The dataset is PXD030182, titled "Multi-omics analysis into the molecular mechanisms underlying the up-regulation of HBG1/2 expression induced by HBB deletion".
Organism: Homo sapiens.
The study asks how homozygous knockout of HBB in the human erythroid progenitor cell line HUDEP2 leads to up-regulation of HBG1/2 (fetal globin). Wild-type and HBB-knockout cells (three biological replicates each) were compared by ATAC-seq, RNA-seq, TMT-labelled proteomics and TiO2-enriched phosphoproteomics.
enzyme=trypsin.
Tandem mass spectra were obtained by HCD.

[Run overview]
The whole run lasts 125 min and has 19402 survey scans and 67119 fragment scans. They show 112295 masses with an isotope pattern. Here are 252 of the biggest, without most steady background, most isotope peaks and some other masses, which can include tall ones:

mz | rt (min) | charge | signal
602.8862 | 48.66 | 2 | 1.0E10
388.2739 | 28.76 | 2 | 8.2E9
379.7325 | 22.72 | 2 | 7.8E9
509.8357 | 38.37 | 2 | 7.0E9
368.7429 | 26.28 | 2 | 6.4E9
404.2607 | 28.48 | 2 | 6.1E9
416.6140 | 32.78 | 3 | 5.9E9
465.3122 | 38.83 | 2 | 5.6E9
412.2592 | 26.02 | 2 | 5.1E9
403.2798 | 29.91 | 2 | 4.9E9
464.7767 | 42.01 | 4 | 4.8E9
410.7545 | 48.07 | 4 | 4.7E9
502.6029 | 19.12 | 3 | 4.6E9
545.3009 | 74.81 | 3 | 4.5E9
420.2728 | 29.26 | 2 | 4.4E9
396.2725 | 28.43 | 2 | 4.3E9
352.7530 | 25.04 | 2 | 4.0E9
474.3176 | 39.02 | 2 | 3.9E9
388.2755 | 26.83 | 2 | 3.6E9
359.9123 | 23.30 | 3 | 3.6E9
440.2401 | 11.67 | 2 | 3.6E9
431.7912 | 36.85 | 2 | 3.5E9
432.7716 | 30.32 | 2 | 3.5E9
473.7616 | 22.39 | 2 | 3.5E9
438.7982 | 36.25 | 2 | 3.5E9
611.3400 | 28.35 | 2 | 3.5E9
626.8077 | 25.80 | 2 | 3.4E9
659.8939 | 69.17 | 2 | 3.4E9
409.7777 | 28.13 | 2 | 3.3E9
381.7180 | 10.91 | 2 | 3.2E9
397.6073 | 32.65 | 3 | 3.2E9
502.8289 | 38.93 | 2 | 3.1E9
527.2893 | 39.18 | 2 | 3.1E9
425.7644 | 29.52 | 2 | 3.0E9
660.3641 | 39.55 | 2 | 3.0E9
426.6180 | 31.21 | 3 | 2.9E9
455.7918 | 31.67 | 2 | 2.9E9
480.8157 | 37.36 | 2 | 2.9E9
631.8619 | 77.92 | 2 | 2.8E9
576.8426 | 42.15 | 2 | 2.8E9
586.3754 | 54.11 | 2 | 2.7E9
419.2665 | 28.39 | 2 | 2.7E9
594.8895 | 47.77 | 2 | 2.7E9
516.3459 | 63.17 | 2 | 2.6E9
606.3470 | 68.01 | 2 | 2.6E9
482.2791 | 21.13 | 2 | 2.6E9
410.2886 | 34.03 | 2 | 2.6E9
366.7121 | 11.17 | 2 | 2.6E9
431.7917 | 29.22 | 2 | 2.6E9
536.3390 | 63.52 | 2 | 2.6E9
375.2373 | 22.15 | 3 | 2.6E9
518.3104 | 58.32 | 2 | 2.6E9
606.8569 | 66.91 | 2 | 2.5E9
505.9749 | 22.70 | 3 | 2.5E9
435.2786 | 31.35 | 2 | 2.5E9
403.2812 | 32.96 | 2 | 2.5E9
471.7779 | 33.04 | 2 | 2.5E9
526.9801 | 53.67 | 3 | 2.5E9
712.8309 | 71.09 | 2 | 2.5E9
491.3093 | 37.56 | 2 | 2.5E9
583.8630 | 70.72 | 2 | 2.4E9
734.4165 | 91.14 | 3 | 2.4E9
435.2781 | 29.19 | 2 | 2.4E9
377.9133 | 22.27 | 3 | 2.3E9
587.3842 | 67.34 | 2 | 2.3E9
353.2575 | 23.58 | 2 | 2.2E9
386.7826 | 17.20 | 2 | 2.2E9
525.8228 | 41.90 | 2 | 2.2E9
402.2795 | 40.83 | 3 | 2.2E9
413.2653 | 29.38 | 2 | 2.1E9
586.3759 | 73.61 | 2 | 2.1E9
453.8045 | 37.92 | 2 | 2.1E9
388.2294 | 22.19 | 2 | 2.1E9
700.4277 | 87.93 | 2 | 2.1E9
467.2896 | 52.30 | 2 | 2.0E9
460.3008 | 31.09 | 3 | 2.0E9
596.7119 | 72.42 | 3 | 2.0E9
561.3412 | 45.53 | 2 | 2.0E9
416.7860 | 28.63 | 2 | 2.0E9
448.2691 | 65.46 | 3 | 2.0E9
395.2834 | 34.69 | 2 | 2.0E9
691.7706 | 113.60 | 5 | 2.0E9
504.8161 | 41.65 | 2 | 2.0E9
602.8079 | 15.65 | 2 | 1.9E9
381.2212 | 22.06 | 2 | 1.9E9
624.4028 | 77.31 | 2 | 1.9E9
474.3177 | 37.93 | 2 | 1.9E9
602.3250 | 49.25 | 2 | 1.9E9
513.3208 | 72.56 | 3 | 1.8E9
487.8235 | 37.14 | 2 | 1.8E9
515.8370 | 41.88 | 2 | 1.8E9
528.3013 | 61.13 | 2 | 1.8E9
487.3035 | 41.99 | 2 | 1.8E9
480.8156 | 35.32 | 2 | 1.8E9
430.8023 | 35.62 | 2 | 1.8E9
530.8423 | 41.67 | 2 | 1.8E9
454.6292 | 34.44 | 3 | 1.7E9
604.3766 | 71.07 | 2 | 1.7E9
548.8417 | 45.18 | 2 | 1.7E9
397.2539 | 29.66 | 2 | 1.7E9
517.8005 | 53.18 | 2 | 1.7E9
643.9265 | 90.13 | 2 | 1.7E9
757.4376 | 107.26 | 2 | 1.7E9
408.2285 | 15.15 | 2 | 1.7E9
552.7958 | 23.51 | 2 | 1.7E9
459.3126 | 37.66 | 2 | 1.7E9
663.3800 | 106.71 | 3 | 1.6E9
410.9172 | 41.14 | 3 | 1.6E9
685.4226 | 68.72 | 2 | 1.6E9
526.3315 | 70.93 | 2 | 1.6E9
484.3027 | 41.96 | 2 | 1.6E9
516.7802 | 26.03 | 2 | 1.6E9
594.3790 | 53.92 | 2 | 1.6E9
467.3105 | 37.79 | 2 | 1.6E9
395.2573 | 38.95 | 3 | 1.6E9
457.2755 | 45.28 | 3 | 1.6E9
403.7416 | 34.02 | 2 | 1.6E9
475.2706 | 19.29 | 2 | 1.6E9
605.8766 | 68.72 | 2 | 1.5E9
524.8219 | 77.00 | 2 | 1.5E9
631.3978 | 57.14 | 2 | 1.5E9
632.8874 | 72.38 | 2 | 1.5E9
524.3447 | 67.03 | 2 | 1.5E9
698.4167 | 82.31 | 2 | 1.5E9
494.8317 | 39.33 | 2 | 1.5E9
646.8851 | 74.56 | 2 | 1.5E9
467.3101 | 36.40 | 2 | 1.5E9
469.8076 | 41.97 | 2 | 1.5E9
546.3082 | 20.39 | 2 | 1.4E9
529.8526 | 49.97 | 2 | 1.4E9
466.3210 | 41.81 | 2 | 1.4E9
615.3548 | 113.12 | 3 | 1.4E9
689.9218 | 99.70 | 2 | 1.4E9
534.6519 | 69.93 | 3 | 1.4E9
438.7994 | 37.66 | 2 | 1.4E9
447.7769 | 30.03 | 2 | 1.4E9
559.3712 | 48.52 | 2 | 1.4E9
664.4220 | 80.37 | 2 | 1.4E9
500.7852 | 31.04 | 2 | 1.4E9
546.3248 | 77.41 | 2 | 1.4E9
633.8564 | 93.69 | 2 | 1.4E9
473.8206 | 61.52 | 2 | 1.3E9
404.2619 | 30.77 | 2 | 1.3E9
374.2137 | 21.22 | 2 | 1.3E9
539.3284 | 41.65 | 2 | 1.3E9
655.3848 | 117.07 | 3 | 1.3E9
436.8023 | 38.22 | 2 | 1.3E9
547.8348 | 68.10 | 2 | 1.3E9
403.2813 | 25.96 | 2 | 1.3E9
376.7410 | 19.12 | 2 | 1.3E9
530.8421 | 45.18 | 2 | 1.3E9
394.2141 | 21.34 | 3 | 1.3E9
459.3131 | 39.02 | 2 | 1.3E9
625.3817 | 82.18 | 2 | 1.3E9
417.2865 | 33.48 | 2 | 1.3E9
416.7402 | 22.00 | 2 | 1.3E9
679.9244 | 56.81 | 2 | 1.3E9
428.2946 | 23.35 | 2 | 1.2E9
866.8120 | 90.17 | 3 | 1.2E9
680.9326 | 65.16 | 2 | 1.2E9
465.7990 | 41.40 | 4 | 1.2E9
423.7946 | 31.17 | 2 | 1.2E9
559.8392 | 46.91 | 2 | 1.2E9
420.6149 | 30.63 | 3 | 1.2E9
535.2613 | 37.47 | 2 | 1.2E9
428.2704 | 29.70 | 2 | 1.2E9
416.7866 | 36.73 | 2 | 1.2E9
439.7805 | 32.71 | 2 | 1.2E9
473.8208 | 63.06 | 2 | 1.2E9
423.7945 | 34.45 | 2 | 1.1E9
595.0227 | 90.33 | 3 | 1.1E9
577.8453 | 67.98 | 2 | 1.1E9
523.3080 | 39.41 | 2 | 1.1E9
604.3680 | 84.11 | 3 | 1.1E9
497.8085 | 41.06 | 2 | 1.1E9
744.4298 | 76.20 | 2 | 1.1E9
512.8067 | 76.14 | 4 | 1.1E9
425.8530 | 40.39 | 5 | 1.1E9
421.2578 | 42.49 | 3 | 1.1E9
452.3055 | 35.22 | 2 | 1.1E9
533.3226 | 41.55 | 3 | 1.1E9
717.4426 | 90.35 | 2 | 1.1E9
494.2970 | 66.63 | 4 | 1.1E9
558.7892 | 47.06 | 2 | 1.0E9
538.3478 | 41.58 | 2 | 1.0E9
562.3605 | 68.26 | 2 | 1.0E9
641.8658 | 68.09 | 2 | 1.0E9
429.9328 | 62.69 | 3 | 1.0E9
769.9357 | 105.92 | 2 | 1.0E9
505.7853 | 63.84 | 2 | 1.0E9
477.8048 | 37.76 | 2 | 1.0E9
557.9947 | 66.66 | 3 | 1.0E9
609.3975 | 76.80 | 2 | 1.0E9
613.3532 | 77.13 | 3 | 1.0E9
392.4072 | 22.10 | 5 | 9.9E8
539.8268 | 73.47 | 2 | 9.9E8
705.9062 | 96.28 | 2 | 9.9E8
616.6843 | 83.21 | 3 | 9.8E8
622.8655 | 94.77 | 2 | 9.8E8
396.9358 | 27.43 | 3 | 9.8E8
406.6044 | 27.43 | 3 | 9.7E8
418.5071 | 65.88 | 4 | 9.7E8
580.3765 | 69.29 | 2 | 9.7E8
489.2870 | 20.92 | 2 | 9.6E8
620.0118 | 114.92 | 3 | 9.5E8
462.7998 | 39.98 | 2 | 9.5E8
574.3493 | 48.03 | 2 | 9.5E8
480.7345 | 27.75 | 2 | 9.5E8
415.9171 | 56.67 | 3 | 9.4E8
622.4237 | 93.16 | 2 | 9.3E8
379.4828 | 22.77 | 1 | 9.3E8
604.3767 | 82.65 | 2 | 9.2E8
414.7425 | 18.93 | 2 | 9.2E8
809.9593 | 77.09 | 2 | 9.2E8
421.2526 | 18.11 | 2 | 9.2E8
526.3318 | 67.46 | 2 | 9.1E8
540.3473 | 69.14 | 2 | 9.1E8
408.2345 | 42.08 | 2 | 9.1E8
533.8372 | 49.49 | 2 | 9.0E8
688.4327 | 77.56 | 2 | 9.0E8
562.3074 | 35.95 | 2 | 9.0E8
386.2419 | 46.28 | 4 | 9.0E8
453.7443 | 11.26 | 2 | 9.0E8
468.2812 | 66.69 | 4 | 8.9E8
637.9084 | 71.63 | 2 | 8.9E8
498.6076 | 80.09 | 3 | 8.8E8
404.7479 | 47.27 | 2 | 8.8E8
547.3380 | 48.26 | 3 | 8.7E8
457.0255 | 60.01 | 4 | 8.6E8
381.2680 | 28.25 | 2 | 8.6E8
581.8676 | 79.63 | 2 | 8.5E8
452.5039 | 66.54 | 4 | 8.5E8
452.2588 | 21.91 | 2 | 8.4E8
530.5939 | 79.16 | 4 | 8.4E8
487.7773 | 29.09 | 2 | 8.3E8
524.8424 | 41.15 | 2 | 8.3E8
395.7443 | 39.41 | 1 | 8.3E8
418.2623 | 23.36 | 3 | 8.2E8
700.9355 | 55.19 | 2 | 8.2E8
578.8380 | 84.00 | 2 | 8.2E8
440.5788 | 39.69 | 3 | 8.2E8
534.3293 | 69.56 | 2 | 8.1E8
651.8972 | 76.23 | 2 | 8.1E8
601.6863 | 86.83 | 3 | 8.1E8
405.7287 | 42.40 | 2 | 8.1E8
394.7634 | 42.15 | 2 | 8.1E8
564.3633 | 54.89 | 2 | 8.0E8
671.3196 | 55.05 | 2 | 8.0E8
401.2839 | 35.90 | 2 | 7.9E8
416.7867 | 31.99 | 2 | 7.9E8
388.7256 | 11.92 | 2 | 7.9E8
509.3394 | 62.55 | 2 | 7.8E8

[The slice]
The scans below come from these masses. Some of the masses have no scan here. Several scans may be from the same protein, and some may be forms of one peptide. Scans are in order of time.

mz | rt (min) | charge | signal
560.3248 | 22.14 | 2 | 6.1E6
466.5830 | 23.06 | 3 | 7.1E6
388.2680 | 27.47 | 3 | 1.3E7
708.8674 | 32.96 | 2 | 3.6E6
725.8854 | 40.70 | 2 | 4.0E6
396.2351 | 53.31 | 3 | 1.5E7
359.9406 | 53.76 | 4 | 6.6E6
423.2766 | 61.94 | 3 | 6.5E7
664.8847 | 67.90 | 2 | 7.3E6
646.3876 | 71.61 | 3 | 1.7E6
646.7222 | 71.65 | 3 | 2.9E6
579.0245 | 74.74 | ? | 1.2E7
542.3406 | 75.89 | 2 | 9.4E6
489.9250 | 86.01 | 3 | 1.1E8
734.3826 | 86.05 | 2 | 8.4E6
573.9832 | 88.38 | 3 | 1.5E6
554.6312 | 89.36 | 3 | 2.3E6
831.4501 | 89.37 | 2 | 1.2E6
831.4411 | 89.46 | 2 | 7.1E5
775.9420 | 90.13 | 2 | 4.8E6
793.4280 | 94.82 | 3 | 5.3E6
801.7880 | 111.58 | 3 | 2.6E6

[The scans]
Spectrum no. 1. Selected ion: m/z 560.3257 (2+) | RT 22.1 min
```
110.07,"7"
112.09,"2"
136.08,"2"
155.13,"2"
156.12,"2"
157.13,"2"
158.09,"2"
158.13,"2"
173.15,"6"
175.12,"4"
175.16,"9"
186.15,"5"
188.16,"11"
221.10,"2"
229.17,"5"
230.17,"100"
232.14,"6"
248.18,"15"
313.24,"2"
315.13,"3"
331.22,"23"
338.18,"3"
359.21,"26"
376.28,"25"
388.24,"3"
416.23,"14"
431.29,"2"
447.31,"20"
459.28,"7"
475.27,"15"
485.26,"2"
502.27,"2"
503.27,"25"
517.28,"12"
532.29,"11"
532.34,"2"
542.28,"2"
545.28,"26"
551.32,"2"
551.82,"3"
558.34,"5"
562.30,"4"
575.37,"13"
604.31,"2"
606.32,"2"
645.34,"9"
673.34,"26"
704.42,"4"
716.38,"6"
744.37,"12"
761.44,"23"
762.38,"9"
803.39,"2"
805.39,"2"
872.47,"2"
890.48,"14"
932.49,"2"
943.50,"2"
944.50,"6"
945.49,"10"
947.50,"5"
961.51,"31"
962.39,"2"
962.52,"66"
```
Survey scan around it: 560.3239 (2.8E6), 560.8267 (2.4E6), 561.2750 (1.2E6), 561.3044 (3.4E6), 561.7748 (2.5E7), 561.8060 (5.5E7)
Matched peaks: [(230.17, "cleaved tag"), (315.13, "int. GSTS[-18.0106]"), (331.22, "a1"), (359.21, "b1"), (376.28, "y1"), (388.24, "a2"), (416.23, "b2"), (447.31, "y2"), (475.27, "a3"), (485.26, "b3-H2O"), (503.27, "b3"), (551.32, "p-H2O²⁺"), (551.82, "p-NH3²⁺"), (604.31, "b4"), (645.34, "a5"), (673.34, "b5"), (704.42, "y5"), (716.38, "a6"), (744.37, "b6"), (761.44, "y6")]
Likeliest peptide: [+229.1629]-EGSTS[-18.0106]AK[+229.1629] - likely, 75%; or [+229.1629]-EGST[-18.0106]SAK[+229.1629] - unlikely, 15%
These differ only in where the modification sits.

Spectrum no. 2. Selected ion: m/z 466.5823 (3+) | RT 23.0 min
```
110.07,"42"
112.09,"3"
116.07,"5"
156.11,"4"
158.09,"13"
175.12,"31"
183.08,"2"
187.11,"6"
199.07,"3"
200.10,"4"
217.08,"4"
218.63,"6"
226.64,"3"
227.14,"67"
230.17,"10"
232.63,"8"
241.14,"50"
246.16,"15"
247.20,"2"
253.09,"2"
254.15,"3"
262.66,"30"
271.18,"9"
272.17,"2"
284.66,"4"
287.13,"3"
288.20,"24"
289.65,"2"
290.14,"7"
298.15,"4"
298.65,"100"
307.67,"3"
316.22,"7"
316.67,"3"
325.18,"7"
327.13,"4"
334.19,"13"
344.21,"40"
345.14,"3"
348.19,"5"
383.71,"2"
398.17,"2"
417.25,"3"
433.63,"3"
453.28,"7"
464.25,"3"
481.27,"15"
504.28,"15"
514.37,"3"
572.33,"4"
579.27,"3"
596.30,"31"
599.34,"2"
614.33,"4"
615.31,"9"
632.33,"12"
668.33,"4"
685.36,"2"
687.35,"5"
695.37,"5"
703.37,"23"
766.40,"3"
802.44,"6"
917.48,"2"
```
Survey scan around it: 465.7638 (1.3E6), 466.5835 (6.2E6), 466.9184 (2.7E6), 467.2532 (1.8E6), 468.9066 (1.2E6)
Matched peaks: [(110.07, "immonium H"), (112.09, "immonium R-NH3"), (158.09, "y1-NH3"), (175.12, "y1"), (199.07, "int. SE-H2O"), (200.10, "int. AQ"), (217.08, "int. SE"), (230.17, "cleaved tag"), (232.63, "b2-NH3²⁺"), (241.14, "b2²⁺"), (253.09, "int. HD"), (271.18, "y2-NH3"), (287.13, "int. AQS"), (288.20, "y2"), (289.65, "b3-H2O²⁺"), (290.14, "b3-NH3²⁺"), (298.65, "b3²⁺"), (307.67, "y5-H2O²⁺"), (316.22, "a1"), (316.67, "y5²⁺"), (327.13, "int. QSE-H2O"), (344.21, "b1"), (345.14, "int. QSE"), (348.19, "b4²⁺"), (383.71, "b5²⁺"), (417.25, "y3"), (453.28, "a2"), (464.25, "b2-NH3"), (481.27, "b2"), (504.28, "y4"), (579.27, "b3-NH3"), (596.30, "b3"), (614.33, "y5-H2O"), (615.31, "y5-NH3"), (632.33, "y5"), (685.36, "y6-H2O"), (695.37, "b4"), (703.37, "y6"), (766.40, "b5"), (802.44, "y7"), (917.48, "y8")]
Likeliest peptide: [+229.1629]-NHDVAQSEIR - confident, 99%

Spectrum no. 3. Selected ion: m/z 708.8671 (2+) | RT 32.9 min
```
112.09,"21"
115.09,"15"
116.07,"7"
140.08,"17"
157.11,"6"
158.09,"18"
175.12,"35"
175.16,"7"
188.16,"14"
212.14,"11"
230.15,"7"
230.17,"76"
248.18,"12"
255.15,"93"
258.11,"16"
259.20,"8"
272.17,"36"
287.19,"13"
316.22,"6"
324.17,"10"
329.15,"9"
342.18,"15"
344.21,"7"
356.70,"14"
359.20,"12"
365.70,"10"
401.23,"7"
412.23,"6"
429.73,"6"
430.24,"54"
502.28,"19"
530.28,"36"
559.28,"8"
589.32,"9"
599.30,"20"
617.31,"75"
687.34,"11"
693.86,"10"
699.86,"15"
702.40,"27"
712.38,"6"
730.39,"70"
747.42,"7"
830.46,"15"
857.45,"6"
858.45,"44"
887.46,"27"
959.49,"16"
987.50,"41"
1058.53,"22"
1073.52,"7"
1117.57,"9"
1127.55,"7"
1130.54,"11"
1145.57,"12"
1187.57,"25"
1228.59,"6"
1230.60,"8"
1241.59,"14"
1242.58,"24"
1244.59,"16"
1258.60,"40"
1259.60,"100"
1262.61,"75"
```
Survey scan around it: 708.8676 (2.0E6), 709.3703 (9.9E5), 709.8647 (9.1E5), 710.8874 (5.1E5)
Matched peaks: [(112.09, "immonium R-NH3"), (157.11, "y1-H2O"), (158.09, "y1-NH3"), (175.12, "y1"), (230.17, "cleaved tag"), (255.15, "y2-NH3"), (258.11, "int. QE"), (259.20, "a1"), (272.17, "y2"), (287.19, "b1"), (316.22, "a2"), (329.15, "int. QEA"), (342.18, "y3-NH3"), (344.21, "b2"), (359.20, "y3"), (401.23, "b3"), (412.23, "y4-H2O"), (430.24, "y4"), (502.28, "a4"), (530.28, "b4"), (559.28, "y5"), (589.32, "a5"), (599.30, "b5-H2O"), (617.31, "b5"), (687.34, "y6"), (699.86, "p-H2O²⁺"), (702.40, "a6"), (712.38, "b6-H2O"), (730.39, "b6"), (830.46, "a7"), (858.45, "b7"), (887.46, "y8"), (959.49, "a8"), (987.50, "b8"), (1058.53, "b9"), (1073.52, "y10"), (1117.57, "a10"), (1127.55, "b10-H2O"), (1130.54, "y11"), (1145.57, "b10")]
Likeliest peptide: [+229.1629]-GGGESLQEASPR - confident, 99%

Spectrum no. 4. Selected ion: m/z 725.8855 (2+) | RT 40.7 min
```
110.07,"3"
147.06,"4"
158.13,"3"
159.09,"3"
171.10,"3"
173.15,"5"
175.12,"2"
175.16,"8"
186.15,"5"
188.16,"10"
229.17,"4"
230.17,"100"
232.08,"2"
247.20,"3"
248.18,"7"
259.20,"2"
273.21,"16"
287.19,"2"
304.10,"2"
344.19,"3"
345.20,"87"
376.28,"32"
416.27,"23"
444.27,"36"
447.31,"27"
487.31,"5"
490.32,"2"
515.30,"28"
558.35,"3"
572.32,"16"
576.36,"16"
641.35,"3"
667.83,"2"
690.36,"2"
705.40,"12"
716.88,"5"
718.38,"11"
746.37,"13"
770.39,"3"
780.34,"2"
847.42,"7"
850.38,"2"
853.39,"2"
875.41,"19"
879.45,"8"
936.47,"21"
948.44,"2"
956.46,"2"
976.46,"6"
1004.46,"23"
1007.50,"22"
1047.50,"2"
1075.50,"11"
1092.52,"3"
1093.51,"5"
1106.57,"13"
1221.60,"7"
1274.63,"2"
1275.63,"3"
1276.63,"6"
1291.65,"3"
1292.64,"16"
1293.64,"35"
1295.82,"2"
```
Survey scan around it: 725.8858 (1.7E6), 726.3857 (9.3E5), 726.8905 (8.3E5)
Matched peaks: [(230.17, "cleaved tag"), (232.08, "int. GC[+71.0371]"), (304.10, "int. C[+71.0371]E"), (345.20, "b1"), (376.28, "y1"), (416.27, "a2"), (444.27, "b2"), (447.31, "y2"), (487.31, "a3"), (515.30, "b3"), (558.35, "y3-H2O"), (572.32, "b4"), (576.36, "y3"), (705.40, "y4"), (716.88, "p-H2O²⁺"), (718.38, "a5"), (746.37, "b5"), (847.42, "a6"), (875.41, "b6"), (879.45, "y5"), (936.47, "y6"), (976.46, "a7"), (1004.46, "b7"), (1007.50, "y7"), (1047.50, "a8"), (1075.50, "b8"), (1106.57, "y8")]
Likeliest peptide: [+229.1629]-DVAGC[+71.0371]EEAK[+229.1629] - probable, 90%

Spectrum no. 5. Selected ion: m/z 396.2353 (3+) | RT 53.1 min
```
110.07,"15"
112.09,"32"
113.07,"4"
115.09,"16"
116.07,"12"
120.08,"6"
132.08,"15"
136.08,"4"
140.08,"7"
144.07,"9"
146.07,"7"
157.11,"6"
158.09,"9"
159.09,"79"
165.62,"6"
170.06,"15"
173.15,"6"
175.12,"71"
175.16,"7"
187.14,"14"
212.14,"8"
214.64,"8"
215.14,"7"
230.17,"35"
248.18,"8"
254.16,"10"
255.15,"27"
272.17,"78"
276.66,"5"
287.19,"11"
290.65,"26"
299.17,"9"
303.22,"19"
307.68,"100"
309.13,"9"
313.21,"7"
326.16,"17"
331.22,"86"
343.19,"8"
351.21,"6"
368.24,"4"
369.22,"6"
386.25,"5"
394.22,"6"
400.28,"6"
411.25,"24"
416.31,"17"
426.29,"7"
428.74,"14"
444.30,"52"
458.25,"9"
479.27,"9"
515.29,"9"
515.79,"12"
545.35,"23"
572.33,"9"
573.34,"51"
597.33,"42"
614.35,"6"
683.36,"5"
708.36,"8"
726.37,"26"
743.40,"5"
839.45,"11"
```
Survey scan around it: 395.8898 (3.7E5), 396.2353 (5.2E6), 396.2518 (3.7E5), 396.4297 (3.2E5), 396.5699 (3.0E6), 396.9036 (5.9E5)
Matched peaks: [(112.09, "immonium R-NH3"), (157.11, "y1-H2O"), (158.09, "y1-NH3"), (159.09, "immonium W"), (175.12, "y1"), (214.64, "y3²⁺"), (230.17, "cleaved tag"), (254.16, "y2-H2O"), (255.15, "y2-NH3"), (272.17, "y2"), (299.17, "y4-NH3²⁺"), (303.22, "a1"), (307.68, "y4²⁺"), (331.22, "b1"), (343.19, "int. WR"), (411.25, "y3-NH3"), (416.31, "a2"), (426.29, "b2-H2O"), (428.74, "y6²⁺"), (444.30, "b2"), (545.35, "a3"), (573.34, "b3"), (597.33, "y4-NH3"), (614.35, "y4"), (726.37, "y5-NH3"), (743.40, "y5"), (839.45, "y6-NH3")]
Likeliest peptide: [+229.1629]-TLEWRPR - confident, 99%

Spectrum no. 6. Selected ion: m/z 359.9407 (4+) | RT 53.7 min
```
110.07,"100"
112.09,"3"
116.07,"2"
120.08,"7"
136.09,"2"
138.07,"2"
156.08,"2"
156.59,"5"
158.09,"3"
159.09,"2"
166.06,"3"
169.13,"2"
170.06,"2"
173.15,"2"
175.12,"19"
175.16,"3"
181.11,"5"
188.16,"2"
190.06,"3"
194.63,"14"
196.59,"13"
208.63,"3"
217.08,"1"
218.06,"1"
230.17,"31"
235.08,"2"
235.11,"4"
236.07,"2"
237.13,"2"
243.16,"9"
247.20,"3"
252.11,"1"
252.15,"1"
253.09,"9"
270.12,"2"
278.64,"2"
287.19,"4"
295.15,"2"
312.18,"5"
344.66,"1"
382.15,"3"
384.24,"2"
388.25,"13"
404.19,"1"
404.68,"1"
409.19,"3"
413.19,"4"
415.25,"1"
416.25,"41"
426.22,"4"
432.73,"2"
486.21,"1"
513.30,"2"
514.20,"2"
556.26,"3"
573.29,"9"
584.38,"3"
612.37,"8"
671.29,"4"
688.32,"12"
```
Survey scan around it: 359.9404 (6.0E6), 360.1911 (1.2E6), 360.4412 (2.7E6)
Matched peaks: [(110.07, "immonium H"), (112.09, "immonium R-NH3"), (120.08, "immonium F"), (156.59, "y2²⁺"), (158.09, "y1-NH3"), (159.09, "immonium W"), (175.12, "y1"), (230.17, "cleaved tag"), (237.13, "int. VH"), (252.11, "int. NH"), (253.09, "int. HD"), (278.64, "y4-NH3²⁺"), (295.15, "y2-NH3"), (312.18, "y2"), (344.66, "y5²⁺"), (388.25, "a1"), (404.19, "y6-H2O²⁺"), (404.68, "y6-NH3²⁺"), (409.19, "y3-NH3"), (413.19, "y6²⁺"), (416.25, "b1"), (426.22, "y3"), (432.73, "b5²⁺"), (513.30, "b2"), (514.20, "int. HDFN"), (556.26, "y4-NH3"), (573.29, "y4"), (584.38, "a3"), (612.37, "b3"), (671.29, "y5-NH3"), (688.32, "y5")]
Likeliest peptide: [+229.1629]-WPVHDFNHR - confident, 99%

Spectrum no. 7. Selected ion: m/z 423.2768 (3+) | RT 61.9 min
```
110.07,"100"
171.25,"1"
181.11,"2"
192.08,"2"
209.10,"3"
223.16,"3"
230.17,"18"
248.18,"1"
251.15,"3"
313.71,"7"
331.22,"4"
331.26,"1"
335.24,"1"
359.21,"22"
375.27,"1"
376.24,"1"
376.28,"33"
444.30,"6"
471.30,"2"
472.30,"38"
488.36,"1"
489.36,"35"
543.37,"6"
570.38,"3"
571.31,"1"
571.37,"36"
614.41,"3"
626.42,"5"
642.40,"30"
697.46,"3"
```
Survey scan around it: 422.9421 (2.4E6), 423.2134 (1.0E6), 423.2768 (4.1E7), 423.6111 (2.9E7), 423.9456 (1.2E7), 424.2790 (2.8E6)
Matched peaks: [(110.07, "immonium H"), (181.11, "int. AH-CO"), (209.10, "int. AH"), (223.16, "int. HL-CO"), (230.17, "cleaved tag"), (251.15, "int. HL"), (313.71, "y3²⁺"), (331.22, "a1"), (359.21, "b1"), (376.28, "y1"), (444.30, "a2"), (472.30, "b2"), (489.36, "y2"), (543.37, "a3"), (571.37, "b3"), (614.41, "a4"), (626.42, "y3"), (642.40, "b4"), (697.46, "y4")]
Likeliest peptide: [+229.1629]-ELVAHLK[+229.1629] - confident, 99%

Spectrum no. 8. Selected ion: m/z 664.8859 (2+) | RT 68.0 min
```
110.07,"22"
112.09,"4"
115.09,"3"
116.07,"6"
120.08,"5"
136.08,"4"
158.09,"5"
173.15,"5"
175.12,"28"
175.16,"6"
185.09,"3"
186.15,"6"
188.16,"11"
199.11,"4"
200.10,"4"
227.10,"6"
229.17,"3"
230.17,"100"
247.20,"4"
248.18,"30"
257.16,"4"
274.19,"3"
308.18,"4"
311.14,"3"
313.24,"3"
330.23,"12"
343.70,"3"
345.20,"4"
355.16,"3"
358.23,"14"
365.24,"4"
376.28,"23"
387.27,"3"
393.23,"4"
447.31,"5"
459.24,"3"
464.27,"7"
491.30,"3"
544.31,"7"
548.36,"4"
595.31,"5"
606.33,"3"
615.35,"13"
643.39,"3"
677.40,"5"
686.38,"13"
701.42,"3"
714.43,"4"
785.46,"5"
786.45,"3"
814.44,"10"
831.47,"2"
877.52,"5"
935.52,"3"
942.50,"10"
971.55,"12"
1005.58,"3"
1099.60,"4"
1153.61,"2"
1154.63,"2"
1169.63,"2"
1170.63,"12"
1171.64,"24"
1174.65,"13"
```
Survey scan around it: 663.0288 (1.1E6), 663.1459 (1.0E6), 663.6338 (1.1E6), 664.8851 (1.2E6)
Matched peaks: [(112.09, "immonium R-NH3"), (158.09, "y1-NH3"), (175.12, "y1"), (230.17, "cleaved tag"), (257.16, "y2-NH3"), (274.19, "y2"), (330.23, "a1"), (358.23, "b1"), (387.27, "y3"), (393.23, "y7²⁺"), (544.31, "b2"), (615.35, "b3"), (643.39, "y5"), (686.38, "b4"), (714.43, "y6"), (785.46, "y7"), (814.44, "b5"), (942.50, "b6"), (971.55, "y8")]
Likeliest peptide: [+229.1629]-QWAAQQLVR - confident, 99%

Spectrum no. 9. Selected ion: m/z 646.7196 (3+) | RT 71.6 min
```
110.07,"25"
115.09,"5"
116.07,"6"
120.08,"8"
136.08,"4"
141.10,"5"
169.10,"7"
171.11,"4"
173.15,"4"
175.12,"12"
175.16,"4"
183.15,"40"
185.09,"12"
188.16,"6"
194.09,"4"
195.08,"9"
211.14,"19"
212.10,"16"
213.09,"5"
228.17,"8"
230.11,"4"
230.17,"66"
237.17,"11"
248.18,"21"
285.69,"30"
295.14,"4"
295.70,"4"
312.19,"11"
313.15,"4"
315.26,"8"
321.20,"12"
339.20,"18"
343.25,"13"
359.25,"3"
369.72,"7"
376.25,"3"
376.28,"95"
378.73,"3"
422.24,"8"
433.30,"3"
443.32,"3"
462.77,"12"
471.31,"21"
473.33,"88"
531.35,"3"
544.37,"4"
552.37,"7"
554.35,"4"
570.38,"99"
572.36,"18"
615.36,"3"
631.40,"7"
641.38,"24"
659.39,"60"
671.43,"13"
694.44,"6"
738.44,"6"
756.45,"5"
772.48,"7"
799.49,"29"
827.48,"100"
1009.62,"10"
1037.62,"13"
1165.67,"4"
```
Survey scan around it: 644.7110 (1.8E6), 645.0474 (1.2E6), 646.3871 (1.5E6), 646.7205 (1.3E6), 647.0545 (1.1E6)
Matched peaks: [(141.10, "int. PA-CO"), (169.10, "int. PA"), (183.15, "int. PI-CO"), (185.09, "int. SP"), (211.14, "int. PI"), (212.10, "int. QT-H2O"), (230.11, "int. QT"), (230.17, "cleaved tag"), (237.17, "y2²⁺"), (285.69, "y3²⁺"), (315.26, "a1"), (339.20, "int. PIQ"), (343.25, "b1"), (359.25, "y1-NH3"), (376.28, "y1"), (443.32, "a2"), (471.31, "b2"), (473.33, "y2"), (544.37, "a3"), (552.37, "y3-H2O"), (554.35, "b3-H2O"), (570.38, "y3"), (572.36, "b3"), (631.40, "a4"), (641.38, "b4-H2O"), (659.39, "b4"), (671.43, "y4"), (738.44, "b5-H2O"), (756.45, "b5"), (772.48, "y5"), (799.49, "a6"), (827.48, "b6"), (1009.62, "a8"), (1037.62, "b8"), (1165.67, "b9")]
Likeliest peptide: [+229.1629]-LQTSPAPIQTTPPK[+229.1629] via the M+1 peak - probable, 95%

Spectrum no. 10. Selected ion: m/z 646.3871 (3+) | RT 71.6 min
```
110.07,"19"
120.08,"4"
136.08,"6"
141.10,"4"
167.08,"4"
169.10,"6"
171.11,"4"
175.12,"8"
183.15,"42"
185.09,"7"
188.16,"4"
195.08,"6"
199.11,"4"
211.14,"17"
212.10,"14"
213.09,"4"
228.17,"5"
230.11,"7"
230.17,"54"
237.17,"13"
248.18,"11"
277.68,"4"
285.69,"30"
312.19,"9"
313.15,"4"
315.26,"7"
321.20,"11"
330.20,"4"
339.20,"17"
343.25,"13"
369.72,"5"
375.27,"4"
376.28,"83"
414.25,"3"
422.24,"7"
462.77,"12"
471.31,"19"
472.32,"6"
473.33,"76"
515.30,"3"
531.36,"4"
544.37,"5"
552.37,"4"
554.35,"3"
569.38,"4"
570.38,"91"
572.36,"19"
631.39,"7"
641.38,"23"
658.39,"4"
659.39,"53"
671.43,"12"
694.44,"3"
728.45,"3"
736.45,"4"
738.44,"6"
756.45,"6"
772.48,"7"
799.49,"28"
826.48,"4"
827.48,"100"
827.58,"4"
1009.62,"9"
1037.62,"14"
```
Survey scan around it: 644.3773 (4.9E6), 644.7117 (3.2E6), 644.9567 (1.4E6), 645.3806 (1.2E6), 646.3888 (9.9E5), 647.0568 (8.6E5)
Matched peaks: [(141.10, "int. PA-CO"), (167.08, "int. SP-H2O"), (169.10, "int. PA"), (171.11, "int. TP-CO"), (183.15, "int. PI-CO"), (185.09, "int. SP"), (199.11, "int. TP"), (211.14, "int. PI"), (212.10, "int. QT-H2O"), (230.11, "int. QT"), (230.17, "cleaved tag"), (237.17, "y2²⁺"), (285.69, "y3²⁺"), (315.26, "a1"), (339.20, "int. PIQ"), (343.25, "b1"), (376.28, "y1"), (471.31, "b2"), (473.33, "y2"), (544.37, "a3"), (552.37, "y3-H2O"), (554.35, "b3-H2O"), (570.38, "y3"), (572.36, "b3"), (631.39, "a4"), (641.38, "b4-H2O"), (659.39, "b4"), (671.43, "y4"), (728.45, "a5"), (738.44, "b5-H2O"), (756.45, "b5"), (772.48, "y5"), (799.49, "a6"), (827.48, "b6"), (1009.62, "a8"), (1037.62, "b8")]
Likeliest peptide: [+229.1629]-LQTSPAPIQTTPPK[+229.1629] - confident, 99%

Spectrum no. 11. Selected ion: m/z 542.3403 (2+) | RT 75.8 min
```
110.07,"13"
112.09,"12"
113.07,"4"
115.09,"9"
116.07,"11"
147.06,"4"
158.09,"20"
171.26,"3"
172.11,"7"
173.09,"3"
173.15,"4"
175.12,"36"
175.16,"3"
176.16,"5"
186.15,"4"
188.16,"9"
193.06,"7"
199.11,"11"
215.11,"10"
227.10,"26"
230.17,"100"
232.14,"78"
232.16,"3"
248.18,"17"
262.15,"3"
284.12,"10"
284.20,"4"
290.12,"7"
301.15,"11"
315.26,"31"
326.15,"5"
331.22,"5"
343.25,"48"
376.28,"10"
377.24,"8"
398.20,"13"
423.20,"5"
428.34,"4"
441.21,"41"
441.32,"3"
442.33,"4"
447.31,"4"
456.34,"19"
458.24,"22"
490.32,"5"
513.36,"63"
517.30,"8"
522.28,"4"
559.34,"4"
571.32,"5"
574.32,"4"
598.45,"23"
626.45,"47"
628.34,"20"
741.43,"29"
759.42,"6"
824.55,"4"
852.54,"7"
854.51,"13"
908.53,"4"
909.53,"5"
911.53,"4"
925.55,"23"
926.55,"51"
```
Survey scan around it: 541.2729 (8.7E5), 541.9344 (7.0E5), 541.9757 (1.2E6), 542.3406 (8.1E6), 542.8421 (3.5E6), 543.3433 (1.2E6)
Matched peaks: [(112.09, "immonium R-NH3"), (158.09, "y1-NH3"), (175.12, "y1"), (199.11, "int. PE-CO"), (215.11, "y2-NH3"), (227.10, "int. PE"), (230.17, "cleaved tag"), (232.14, "y2"), (284.12, "int. PEG"), (284.20, "int. IGL"), (315.26, "a1"), (343.25, "b1"), (428.34, "a2"), (441.21, "y4-NH3"), (456.34, "b2"), (458.24, "y4"), (513.36, "b3"), (571.32, "y5"), (598.45, "a4"), (626.45, "b4"), (628.34, "y6"), (741.43, "y7"), (824.55, "a6"), (852.54, "b6")]
Likeliest peptide: [+229.1629]-LIGLPEGR - confident, 99%

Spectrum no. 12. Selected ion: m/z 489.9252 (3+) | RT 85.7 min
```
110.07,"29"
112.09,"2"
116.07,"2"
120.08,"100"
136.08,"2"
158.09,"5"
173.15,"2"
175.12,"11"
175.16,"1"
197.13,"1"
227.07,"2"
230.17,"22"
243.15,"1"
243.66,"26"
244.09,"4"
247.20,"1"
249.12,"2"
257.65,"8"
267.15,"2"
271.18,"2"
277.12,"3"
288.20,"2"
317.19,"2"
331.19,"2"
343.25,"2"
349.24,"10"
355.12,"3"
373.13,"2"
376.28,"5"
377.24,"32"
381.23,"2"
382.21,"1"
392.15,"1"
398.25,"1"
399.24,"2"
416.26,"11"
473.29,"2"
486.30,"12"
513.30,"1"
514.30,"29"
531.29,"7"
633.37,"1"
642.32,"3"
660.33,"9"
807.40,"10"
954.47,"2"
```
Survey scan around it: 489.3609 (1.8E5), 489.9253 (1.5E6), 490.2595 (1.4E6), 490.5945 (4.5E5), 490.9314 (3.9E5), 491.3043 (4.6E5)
Matched peaks: [(110.07, "immonium H"), (112.09, "immonium R-NH3"), (120.08, "immonium F"), (158.09, "y1-NH3"), (175.12, "y1"), (230.17, "cleaved tag"), (244.09, "int. DQ"), (249.12, "int. FE-CO"), (257.65, "b2²⁺"), (271.18, "y2-NH3"), (277.12, "int. FE"), (288.20, "y2"), (331.19, "b3²⁺"), (349.24, "a1"), (355.12, "int. EDQ-H2O"), (373.13, "int. EDQ"), (377.24, "b1"), (392.15, "int. FED"), (398.25, "y3-H2O"), (399.24, "y3-NH3"), (416.26, "y3"), (486.30, "a2"), (514.30, "b2"), (531.29, "y4"), (633.37, "a3"), (642.32, "y5-H2O"), (660.33, "y5"), (807.40, "y6"), (954.47, "y7")]
Likeliest peptide: [+229.1629]-FHFFEDQLR - confident, 99%

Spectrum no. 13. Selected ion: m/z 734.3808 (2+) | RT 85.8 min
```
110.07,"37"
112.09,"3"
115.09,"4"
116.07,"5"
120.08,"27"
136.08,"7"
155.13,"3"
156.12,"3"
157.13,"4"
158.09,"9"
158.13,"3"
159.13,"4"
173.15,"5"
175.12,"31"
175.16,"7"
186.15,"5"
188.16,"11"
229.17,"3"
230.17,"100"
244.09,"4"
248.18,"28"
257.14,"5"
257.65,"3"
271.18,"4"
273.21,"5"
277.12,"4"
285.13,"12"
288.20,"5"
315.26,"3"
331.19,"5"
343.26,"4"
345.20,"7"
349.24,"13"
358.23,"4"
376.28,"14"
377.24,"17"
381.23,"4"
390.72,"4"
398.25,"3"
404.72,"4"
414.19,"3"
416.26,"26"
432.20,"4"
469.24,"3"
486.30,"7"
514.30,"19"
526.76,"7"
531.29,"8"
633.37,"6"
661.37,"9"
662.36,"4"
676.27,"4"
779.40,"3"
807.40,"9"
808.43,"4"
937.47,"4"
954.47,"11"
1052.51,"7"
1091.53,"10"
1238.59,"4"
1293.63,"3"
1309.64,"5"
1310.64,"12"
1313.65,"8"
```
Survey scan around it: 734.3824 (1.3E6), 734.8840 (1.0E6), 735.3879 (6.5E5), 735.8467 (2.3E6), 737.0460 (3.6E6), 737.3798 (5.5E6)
The same neutral mass as scan 12, in a different charge state and at about the same time. The peaks in common include that scan's b1, b2, y1, y2, y3, y4, y6 and y7.
Matched peaks: [(110.07, "immonium H"), (112.09, "immonium R-NH3"), (120.08, "immonium F"), (158.09, "y1-NH3"), (175.12, "y1"), (230.17, "cleaved tag"), (244.09, "int. DQ"), (257.14, "y4-H2O²⁺"), (271.18, "y2-NH3"), (277.12, "int. FE"), (285.13, "int. HF"), (288.20, "y2"), (349.24, "a1"), (377.24, "b1"), (398.25, "y3-H2O"), (404.72, "b4²⁺"), (416.26, "y3"), (432.20, "int. HFF"), (469.24, "b5²⁺"), (486.30, "a2"), (514.30, "b2"), (526.76, "b6²⁺"), (531.29, "y4"), (633.37, "a3"), (661.37, "b3"), (807.40, "y6"), (808.43, "b4"), (937.47, "b5"), (954.47, "y7"), (1052.51, "b6"), (1091.53, "y8")]
Likeliest peptide: [+229.1629]-FHFFEDQLR - confident, 99%

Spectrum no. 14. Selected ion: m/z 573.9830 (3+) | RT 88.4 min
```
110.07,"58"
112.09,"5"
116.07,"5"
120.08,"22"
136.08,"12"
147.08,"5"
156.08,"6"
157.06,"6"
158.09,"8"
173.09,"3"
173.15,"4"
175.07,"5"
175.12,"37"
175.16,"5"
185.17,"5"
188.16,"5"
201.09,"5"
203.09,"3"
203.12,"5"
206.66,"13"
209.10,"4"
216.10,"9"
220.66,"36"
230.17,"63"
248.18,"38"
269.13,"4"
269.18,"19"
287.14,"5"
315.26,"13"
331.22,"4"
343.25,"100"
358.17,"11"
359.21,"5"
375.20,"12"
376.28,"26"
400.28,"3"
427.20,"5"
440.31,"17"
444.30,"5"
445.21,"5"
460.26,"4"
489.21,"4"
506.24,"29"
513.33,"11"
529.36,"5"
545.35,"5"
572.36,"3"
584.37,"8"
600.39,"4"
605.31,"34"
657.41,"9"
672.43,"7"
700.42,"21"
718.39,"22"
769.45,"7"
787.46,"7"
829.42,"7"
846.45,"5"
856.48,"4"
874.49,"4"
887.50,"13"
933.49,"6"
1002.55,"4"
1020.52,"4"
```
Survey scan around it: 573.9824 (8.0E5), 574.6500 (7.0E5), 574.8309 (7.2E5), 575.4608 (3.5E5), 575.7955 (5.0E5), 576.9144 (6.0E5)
Matched peaks: [(112.09, "immonium R-NH3"), (136.08, "immonium Y"), (147.08, "int. SS-CO"), (157.06, "int. SS-H2O"), (158.09, "y1-NH3"), (173.09, "int. AE-CO"), (175.07, "int. SS"), (175.12, "y1"), (201.09, "int. AE"), (203.09, "int. MA"), (216.10, "int. SQ"), (230.17, "cleaved tag"), (287.14, "y2-NH3"), (315.26, "a1"), (343.25, "b1"), (358.17, "y3-NH3"), (375.20, "y3"), (440.31, "b2"), (445.21, "int. PPYS"), (489.21, "y4-NH3"), (506.24, "y4"), (605.31, "y5"), (672.43, "a4"), (700.42, "b4"), (718.39, "y6"), (769.45, "b5-H2O"), (787.46, "b5"), (829.42, "y7-NH3"), (846.45, "y7"), (856.48, "b6-H2O"), (874.49, "b6"), (933.49, "y8"), (1002.55, "b7"), (1020.52, "y9")]
Likeliest peptide: [+229.1629]-LPPYSSQLVMAER - confident, 99%

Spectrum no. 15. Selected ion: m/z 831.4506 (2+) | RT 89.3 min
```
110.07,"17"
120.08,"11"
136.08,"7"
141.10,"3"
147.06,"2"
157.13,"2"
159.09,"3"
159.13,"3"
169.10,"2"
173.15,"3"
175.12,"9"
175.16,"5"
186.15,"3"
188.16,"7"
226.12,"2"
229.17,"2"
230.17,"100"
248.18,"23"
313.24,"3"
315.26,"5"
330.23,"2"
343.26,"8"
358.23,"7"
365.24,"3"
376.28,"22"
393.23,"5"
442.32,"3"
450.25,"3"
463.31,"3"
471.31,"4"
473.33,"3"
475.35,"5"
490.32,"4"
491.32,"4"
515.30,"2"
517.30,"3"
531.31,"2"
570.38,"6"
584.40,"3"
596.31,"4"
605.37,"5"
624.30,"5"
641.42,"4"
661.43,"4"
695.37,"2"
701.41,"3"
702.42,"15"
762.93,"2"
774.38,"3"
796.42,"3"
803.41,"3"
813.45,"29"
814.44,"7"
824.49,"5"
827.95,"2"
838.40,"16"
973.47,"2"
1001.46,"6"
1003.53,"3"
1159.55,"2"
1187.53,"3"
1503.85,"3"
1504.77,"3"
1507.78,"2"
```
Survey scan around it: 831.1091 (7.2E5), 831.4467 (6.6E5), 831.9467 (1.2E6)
Matched peaks: [(136.08, "immonium Y"), (159.09, "immonium W"), (230.17, "cleaved tag"), (365.24, "a1"), (376.28, "y1"), (393.23, "b1"), (450.25, "b2"), (475.35, "y2"), (596.31, "a3"), (624.30, "b3"), (661.43, "y3"), (824.49, "y4"), (838.40, "b5"), (973.47, "a6"), (1001.46, "b6"), (1159.55, "a7"), (1187.53, "b7")]
Likeliest peptide: [+229.1629]-YGC[+71.0371]VDYWVK[+229.1629] - likely, 75%

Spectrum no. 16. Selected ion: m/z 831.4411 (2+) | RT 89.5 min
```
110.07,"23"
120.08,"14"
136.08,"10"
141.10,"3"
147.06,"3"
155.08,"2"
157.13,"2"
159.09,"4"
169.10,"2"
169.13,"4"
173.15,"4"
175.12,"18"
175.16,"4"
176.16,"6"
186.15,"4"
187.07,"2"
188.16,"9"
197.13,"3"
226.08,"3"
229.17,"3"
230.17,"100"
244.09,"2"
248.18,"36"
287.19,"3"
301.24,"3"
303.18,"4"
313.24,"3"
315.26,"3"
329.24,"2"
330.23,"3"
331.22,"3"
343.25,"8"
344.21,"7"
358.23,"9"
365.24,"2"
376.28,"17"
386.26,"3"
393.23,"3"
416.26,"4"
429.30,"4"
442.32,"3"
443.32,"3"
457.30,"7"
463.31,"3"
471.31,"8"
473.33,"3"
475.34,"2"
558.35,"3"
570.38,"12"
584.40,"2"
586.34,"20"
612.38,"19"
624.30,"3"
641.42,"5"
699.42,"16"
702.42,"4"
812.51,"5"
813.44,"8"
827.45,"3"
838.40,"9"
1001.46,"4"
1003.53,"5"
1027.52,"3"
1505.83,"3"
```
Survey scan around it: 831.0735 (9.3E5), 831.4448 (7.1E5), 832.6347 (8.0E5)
Matched peaks: [(136.08, "immonium Y"), (159.09, "immonium W"), (230.17, "cleaved tag"), (365.24, "a1"), (376.28, "y1"), (393.23, "b1"), (475.34, "y2"), (624.30, "b3"), (838.40, "b5"), (1001.46, "b6")]
Likeliest peptide: [+229.1629]-YGC[+71.0371]VDYWVK[+229.1629] - probable, 90%

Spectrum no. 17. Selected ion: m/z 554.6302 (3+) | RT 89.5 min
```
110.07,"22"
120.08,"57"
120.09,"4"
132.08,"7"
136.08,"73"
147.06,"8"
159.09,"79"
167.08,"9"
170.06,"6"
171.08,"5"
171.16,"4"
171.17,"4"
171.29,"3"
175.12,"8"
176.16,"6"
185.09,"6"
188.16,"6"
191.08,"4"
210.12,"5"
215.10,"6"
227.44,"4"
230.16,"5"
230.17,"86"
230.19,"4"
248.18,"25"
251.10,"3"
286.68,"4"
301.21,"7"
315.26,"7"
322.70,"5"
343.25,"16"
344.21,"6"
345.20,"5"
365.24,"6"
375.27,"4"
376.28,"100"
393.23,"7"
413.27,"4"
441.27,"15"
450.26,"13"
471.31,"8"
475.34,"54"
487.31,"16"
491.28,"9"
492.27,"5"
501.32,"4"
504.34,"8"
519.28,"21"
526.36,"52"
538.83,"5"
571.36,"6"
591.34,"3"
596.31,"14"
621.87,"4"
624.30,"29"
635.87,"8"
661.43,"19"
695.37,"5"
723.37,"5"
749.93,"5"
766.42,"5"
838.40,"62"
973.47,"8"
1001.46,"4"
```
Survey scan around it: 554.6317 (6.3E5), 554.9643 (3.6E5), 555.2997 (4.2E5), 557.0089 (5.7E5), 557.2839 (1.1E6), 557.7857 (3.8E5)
The same neutral mass as scan 16, in a different charge state and at about the same time. Shared peaks include scan 16's b1, b3, b5, b6, y1 and y2.
Matched peaks: [(136.08, "immonium Y"), (159.09, "immonium W"), (215.10, "int. VD"), (230.17, "cleaved tag"), (322.70, "y3-NH3²⁺"), (365.24, "a1"), (376.28, "y1"), (393.23, "b1"), (450.26, "b2"), (475.34, "y2"), (596.31, "a3"), (624.30, "b3"), (661.43, "y3"), (695.37, "a4"), (723.37, "b4"), (838.40, "b5"), (973.47, "a6"), (1001.46, "b6")]
Likeliest peptide: [+229.1629]-YGC[+71.0371]VDYWVK[+229.1629] - probable, 90%

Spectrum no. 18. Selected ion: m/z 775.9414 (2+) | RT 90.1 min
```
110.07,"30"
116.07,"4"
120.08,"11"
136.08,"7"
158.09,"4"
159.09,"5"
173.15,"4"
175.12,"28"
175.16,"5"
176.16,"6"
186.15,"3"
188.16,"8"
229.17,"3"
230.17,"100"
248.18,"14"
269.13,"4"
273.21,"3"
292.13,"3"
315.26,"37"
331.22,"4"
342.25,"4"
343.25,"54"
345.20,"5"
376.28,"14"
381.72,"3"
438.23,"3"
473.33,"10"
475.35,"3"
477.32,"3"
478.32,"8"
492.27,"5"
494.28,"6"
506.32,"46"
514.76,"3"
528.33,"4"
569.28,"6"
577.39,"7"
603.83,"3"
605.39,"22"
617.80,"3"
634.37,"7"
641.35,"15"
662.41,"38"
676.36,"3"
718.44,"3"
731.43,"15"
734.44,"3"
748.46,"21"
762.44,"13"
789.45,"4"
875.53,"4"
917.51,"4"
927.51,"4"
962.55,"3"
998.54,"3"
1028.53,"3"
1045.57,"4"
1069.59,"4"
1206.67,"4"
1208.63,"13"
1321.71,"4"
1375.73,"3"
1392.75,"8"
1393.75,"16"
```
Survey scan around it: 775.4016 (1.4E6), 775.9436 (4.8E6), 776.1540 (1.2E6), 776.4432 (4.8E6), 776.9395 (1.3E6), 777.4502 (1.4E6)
Matched peaks: [(136.08, "immonium Y"), (158.09, "y1-NH3"), (175.12, "y1"), (230.17, "cleaved tag"), (315.26, "a1"), (343.25, "b1"), (478.32, "a2"), (506.32, "b2"), (634.37, "b3"), (676.36, "y6"), (734.44, "a4"), (762.44, "b4"), (789.45, "y7"), (875.53, "b5"), (917.51, "y8"), (962.55, "b6"), (1028.53, "y9-NH3"), (1045.57, "y9"), (1208.63, "y10")]
Likeliest peptide: [+229.1629]-IYQQLSATLER - confident, 99%

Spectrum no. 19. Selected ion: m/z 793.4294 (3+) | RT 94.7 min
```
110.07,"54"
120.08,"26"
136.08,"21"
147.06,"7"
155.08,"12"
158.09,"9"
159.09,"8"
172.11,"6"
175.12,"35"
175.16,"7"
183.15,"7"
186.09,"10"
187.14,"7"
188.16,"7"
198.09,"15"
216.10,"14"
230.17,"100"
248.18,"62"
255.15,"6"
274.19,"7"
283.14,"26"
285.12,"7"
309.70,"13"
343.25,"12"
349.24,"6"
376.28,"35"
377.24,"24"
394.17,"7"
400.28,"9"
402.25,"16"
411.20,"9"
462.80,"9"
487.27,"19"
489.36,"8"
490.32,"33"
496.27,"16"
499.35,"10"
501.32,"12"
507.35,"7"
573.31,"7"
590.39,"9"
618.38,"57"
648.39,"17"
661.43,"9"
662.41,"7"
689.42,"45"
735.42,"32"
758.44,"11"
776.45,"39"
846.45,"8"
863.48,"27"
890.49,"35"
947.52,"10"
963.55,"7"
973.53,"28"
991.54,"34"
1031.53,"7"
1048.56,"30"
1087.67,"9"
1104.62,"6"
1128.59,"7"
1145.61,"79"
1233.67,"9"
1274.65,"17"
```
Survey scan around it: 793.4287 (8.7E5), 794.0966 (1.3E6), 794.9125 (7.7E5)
Matched peaks: [(120.08, "immonium F"), (155.08, "int. PG"), (158.09, "y1-NH3"), (175.12, "y1"), (186.09, "int. GQ"), (198.09, "int. NT-H2O"), (216.10, "int. NT"), (230.17, "cleaved tag"), (274.19, "y2"), (283.14, "int. PGQ"), (349.24, "a1"), (377.24, "b1"), (402.25, "y3"), (411.20, "int. PGQQ"), (487.27, "y8-H2O²⁺"), (490.32, "b2"), (496.27, "y8²⁺"), (501.32, "y4"), (573.31, "y10²⁺"), (590.39, "a3"), (618.38, "b3"), (648.39, "y5"), (661.43, "a4"), (689.42, "b4"), (735.42, "y6"), (758.44, "b5-H2O"), (776.45, "b5"), (846.45, "y7-NH3"), (863.48, "y7"), (890.49, "b6"), (963.55, "a7"), (973.53, "b7-H2O"), (991.54, "b7"), (1031.53, "y9-NH3"), (1048.56, "y9"), (1104.62, "b8"), (1128.59, "y10-NH3"), (1145.61, "y10"), (1233.67, "b9"), (1274.65, "y11")]
Likeliest peptide: [+229.1629]-FLQASNTIEPGQQSFVQVR - confident, 99%

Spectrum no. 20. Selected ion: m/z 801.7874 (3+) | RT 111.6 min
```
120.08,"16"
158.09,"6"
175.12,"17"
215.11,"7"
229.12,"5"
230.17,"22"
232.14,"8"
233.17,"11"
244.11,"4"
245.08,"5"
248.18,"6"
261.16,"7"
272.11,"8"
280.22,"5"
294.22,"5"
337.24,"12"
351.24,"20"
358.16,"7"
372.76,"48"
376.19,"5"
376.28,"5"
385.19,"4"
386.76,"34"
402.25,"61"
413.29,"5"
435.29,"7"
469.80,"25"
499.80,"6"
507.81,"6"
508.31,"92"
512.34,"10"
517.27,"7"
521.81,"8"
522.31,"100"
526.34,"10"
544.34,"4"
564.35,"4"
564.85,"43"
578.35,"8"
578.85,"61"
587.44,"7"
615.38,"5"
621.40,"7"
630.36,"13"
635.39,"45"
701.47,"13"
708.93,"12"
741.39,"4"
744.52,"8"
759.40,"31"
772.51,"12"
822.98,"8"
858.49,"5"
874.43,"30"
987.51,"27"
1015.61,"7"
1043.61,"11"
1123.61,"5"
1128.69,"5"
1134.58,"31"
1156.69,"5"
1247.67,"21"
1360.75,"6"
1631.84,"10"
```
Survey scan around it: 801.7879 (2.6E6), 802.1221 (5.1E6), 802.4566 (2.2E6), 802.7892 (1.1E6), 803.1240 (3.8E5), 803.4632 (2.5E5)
Matched peaks: [(120.08, "immonium F"), (158.09, "y1-NH3"), (175.12, "y1"), (215.11, "y2-NH3"), (229.12, "int. ID"), (230.17, "cleaved tag"), (232.14, "y2"), (233.17, "int. LF-CO"), (244.11, "int. PC[+71.0371]-CO"), (245.08, "int. DE"), (261.16, "int. LF"), (272.11, "int. PC[+71.0371]"), (294.22, "b1²⁺"), (351.24, "b2²⁺"), (358.16, "int. IDE"), (376.19, "int. FID"), (385.19, "int. PC[+71.0371]I"), (386.76, "b3²⁺"), (402.25, "y4"), (435.29, "b4²⁺"), (517.27, "y5"), (522.31, "b5²⁺"), (578.85, "b6²⁺"), (630.36, "y6"), (635.39, "b7²⁺"), (701.47, "b2"), (708.93, "b8²⁺"), (741.39, "y7-H2O"), (744.52, "a3"), (759.40, "y7"), (772.51, "b3"), (822.98, "b10²⁺"), (874.43, "y8"), (987.51, "y9"), (1015.61, "a5"), (1043.61, "b5"), (1128.69, "a6"), (1134.58, "y10"), (1156.69, "b6"), (1247.67, "y11"), (1360.75, "y12"), (1631.84, "y14")]
Likeliest peptide: [+229.1629]-K[+229.1629]NAPC[+71.0371]ILFIDEIDAVGR - probable, 90%

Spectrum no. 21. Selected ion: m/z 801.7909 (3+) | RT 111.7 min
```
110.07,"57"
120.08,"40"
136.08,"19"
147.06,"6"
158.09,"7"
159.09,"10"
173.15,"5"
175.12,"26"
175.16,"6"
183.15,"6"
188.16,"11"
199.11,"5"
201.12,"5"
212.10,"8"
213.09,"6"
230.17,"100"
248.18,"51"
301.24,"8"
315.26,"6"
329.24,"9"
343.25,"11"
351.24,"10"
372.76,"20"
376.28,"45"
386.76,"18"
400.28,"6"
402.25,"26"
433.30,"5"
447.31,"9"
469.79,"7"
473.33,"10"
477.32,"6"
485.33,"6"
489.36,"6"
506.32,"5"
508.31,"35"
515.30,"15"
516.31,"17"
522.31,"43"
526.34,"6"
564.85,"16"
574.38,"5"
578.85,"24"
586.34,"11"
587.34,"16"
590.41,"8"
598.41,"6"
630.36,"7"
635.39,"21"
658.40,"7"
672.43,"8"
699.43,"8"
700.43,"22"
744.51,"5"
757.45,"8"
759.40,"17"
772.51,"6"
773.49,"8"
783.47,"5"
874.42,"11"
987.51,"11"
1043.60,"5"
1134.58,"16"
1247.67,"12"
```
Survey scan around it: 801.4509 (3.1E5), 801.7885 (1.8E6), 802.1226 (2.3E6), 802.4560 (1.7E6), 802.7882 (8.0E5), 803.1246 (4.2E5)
The same precursor as scan 20 and at about the same time. Recurring here: that scan's y1, y4, y6, y7, y8, y9, y10 and y11.
Matched peaks: [(120.08, "immonium F"), (158.09, "y1-NH3"), (175.12, "y1"), (230.17, "cleaved tag"), (351.24, "b2²⁺"), (386.76, "b3²⁺"), (402.25, "y4"), (522.31, "b5²⁺"), (578.85, "b6²⁺"), (630.36, "y6"), (635.39, "b7²⁺"), (744.51, "a3"), (759.40, "y7"), (772.51, "b3"), (874.42, "y8"), (987.51, "y9"), (1043.60, "b5"), (1134.58, "y10"), (1247.67, "y11")]
Likeliest peptide: [+229.1629]-K[+229.1629]NAPC[+71.0371]ILFIDEIDAVGR - probable, 90%

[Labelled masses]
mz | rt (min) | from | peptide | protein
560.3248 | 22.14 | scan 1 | [+229.1629]-EGSTS[-18.0106]AK[+229.1629] (site uncertain) | HERC1 (or a close relative)
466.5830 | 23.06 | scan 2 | [+229.1629]-NHDVAQSEIR | HERC1
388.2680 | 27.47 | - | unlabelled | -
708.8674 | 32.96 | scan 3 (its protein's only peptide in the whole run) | [+229.1629]-GGGESLQEASPR | RBM10 (rests on one peptide)
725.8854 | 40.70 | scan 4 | [+229.1629]-DVAGC[+71.0371]EEAK[+229.1629] | AFG3L2
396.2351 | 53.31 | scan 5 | [+229.1629]-TLEWRPR | ENG
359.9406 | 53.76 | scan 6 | [+229.1629]-WPVHDFNHR | HERC1
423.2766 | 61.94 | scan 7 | [+229.1629]-ELVAHLK[+229.1629] | ENG
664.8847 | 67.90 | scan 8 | [+229.1629]-QWAAQQLVR | HERC1
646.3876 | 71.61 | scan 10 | [+229.1629]-LQTSPAPIQTTPPK[+229.1629] | ENG
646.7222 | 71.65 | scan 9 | [+229.1629]-LQTSPAPIQTTPPK[+229.1629] via the M+1 peak | ENG
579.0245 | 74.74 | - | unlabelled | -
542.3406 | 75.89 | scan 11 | [+229.1629]-LIGLPEGR | HERC1
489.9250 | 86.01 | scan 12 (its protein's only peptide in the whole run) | [+229.1629]-FHFFEDQLR | OCIAD2 (rests on one peptide)
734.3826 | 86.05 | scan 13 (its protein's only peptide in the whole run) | [+229.1629]-FHFFEDQLR | OCIAD2 (rests on one peptide)
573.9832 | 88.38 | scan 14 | [+229.1629]-LPPYSSQLVMAER | HERC1
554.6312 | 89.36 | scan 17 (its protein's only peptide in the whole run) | [+229.1629]-YGC[+71.0371]VDYWVK[+229.1629] | TXNIP (rests on one peptide)
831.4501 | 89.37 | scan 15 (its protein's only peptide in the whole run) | [+229.1629]-YGC[+71.0371]VDYWVK[+229.1629] (uncertain) | TXNIP, if the peptide is right (rests on one peptide)
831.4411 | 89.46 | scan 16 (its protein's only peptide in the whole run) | [+229.1629]-YGC[+71.0371]VDYWVK[+229.1629] | TXNIP (rests on one peptide)
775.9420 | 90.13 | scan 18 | [+229.1629]-IYQQLSATLER | HERC1
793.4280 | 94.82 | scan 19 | [+229.1629]-FLQASNTIEPGQQSFVQVR | ENG
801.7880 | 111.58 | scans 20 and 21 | [+229.1629]-K[+229.1629]NAPC[+71.0371]ILFIDEIDAVGR | AFG3L2

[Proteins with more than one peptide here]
- Scans 1, 2, 6, 8, 11, 14 and 18: 7 peptides of Probable E3 ubiquitin-protein ligase HERC1 (HERC1, Q15751). These scans cover residues 1728-1738, 2095-2103, 2340-2346, 2495-2504, 3385-3393, 4268-4275 and 4817-4829 of its 4861 residues. 1 of the peptides could also come from a close relative.
- Scans 4, 20 and 21: 2 peptides of Mitochondrial inner membrane m-AAA protease component AFG3L2 (AFG3L2, Q9Y4W6). These scans cover residues 309-317 and 398-414 of its 797 residues.
- Scans 5, 7, 9, 10 and 19: 4 peptides of Endoglin (ENG, P17813). These scans cover residues 193-199, 334-347, 375-381 and 460-478 of its 658 residues.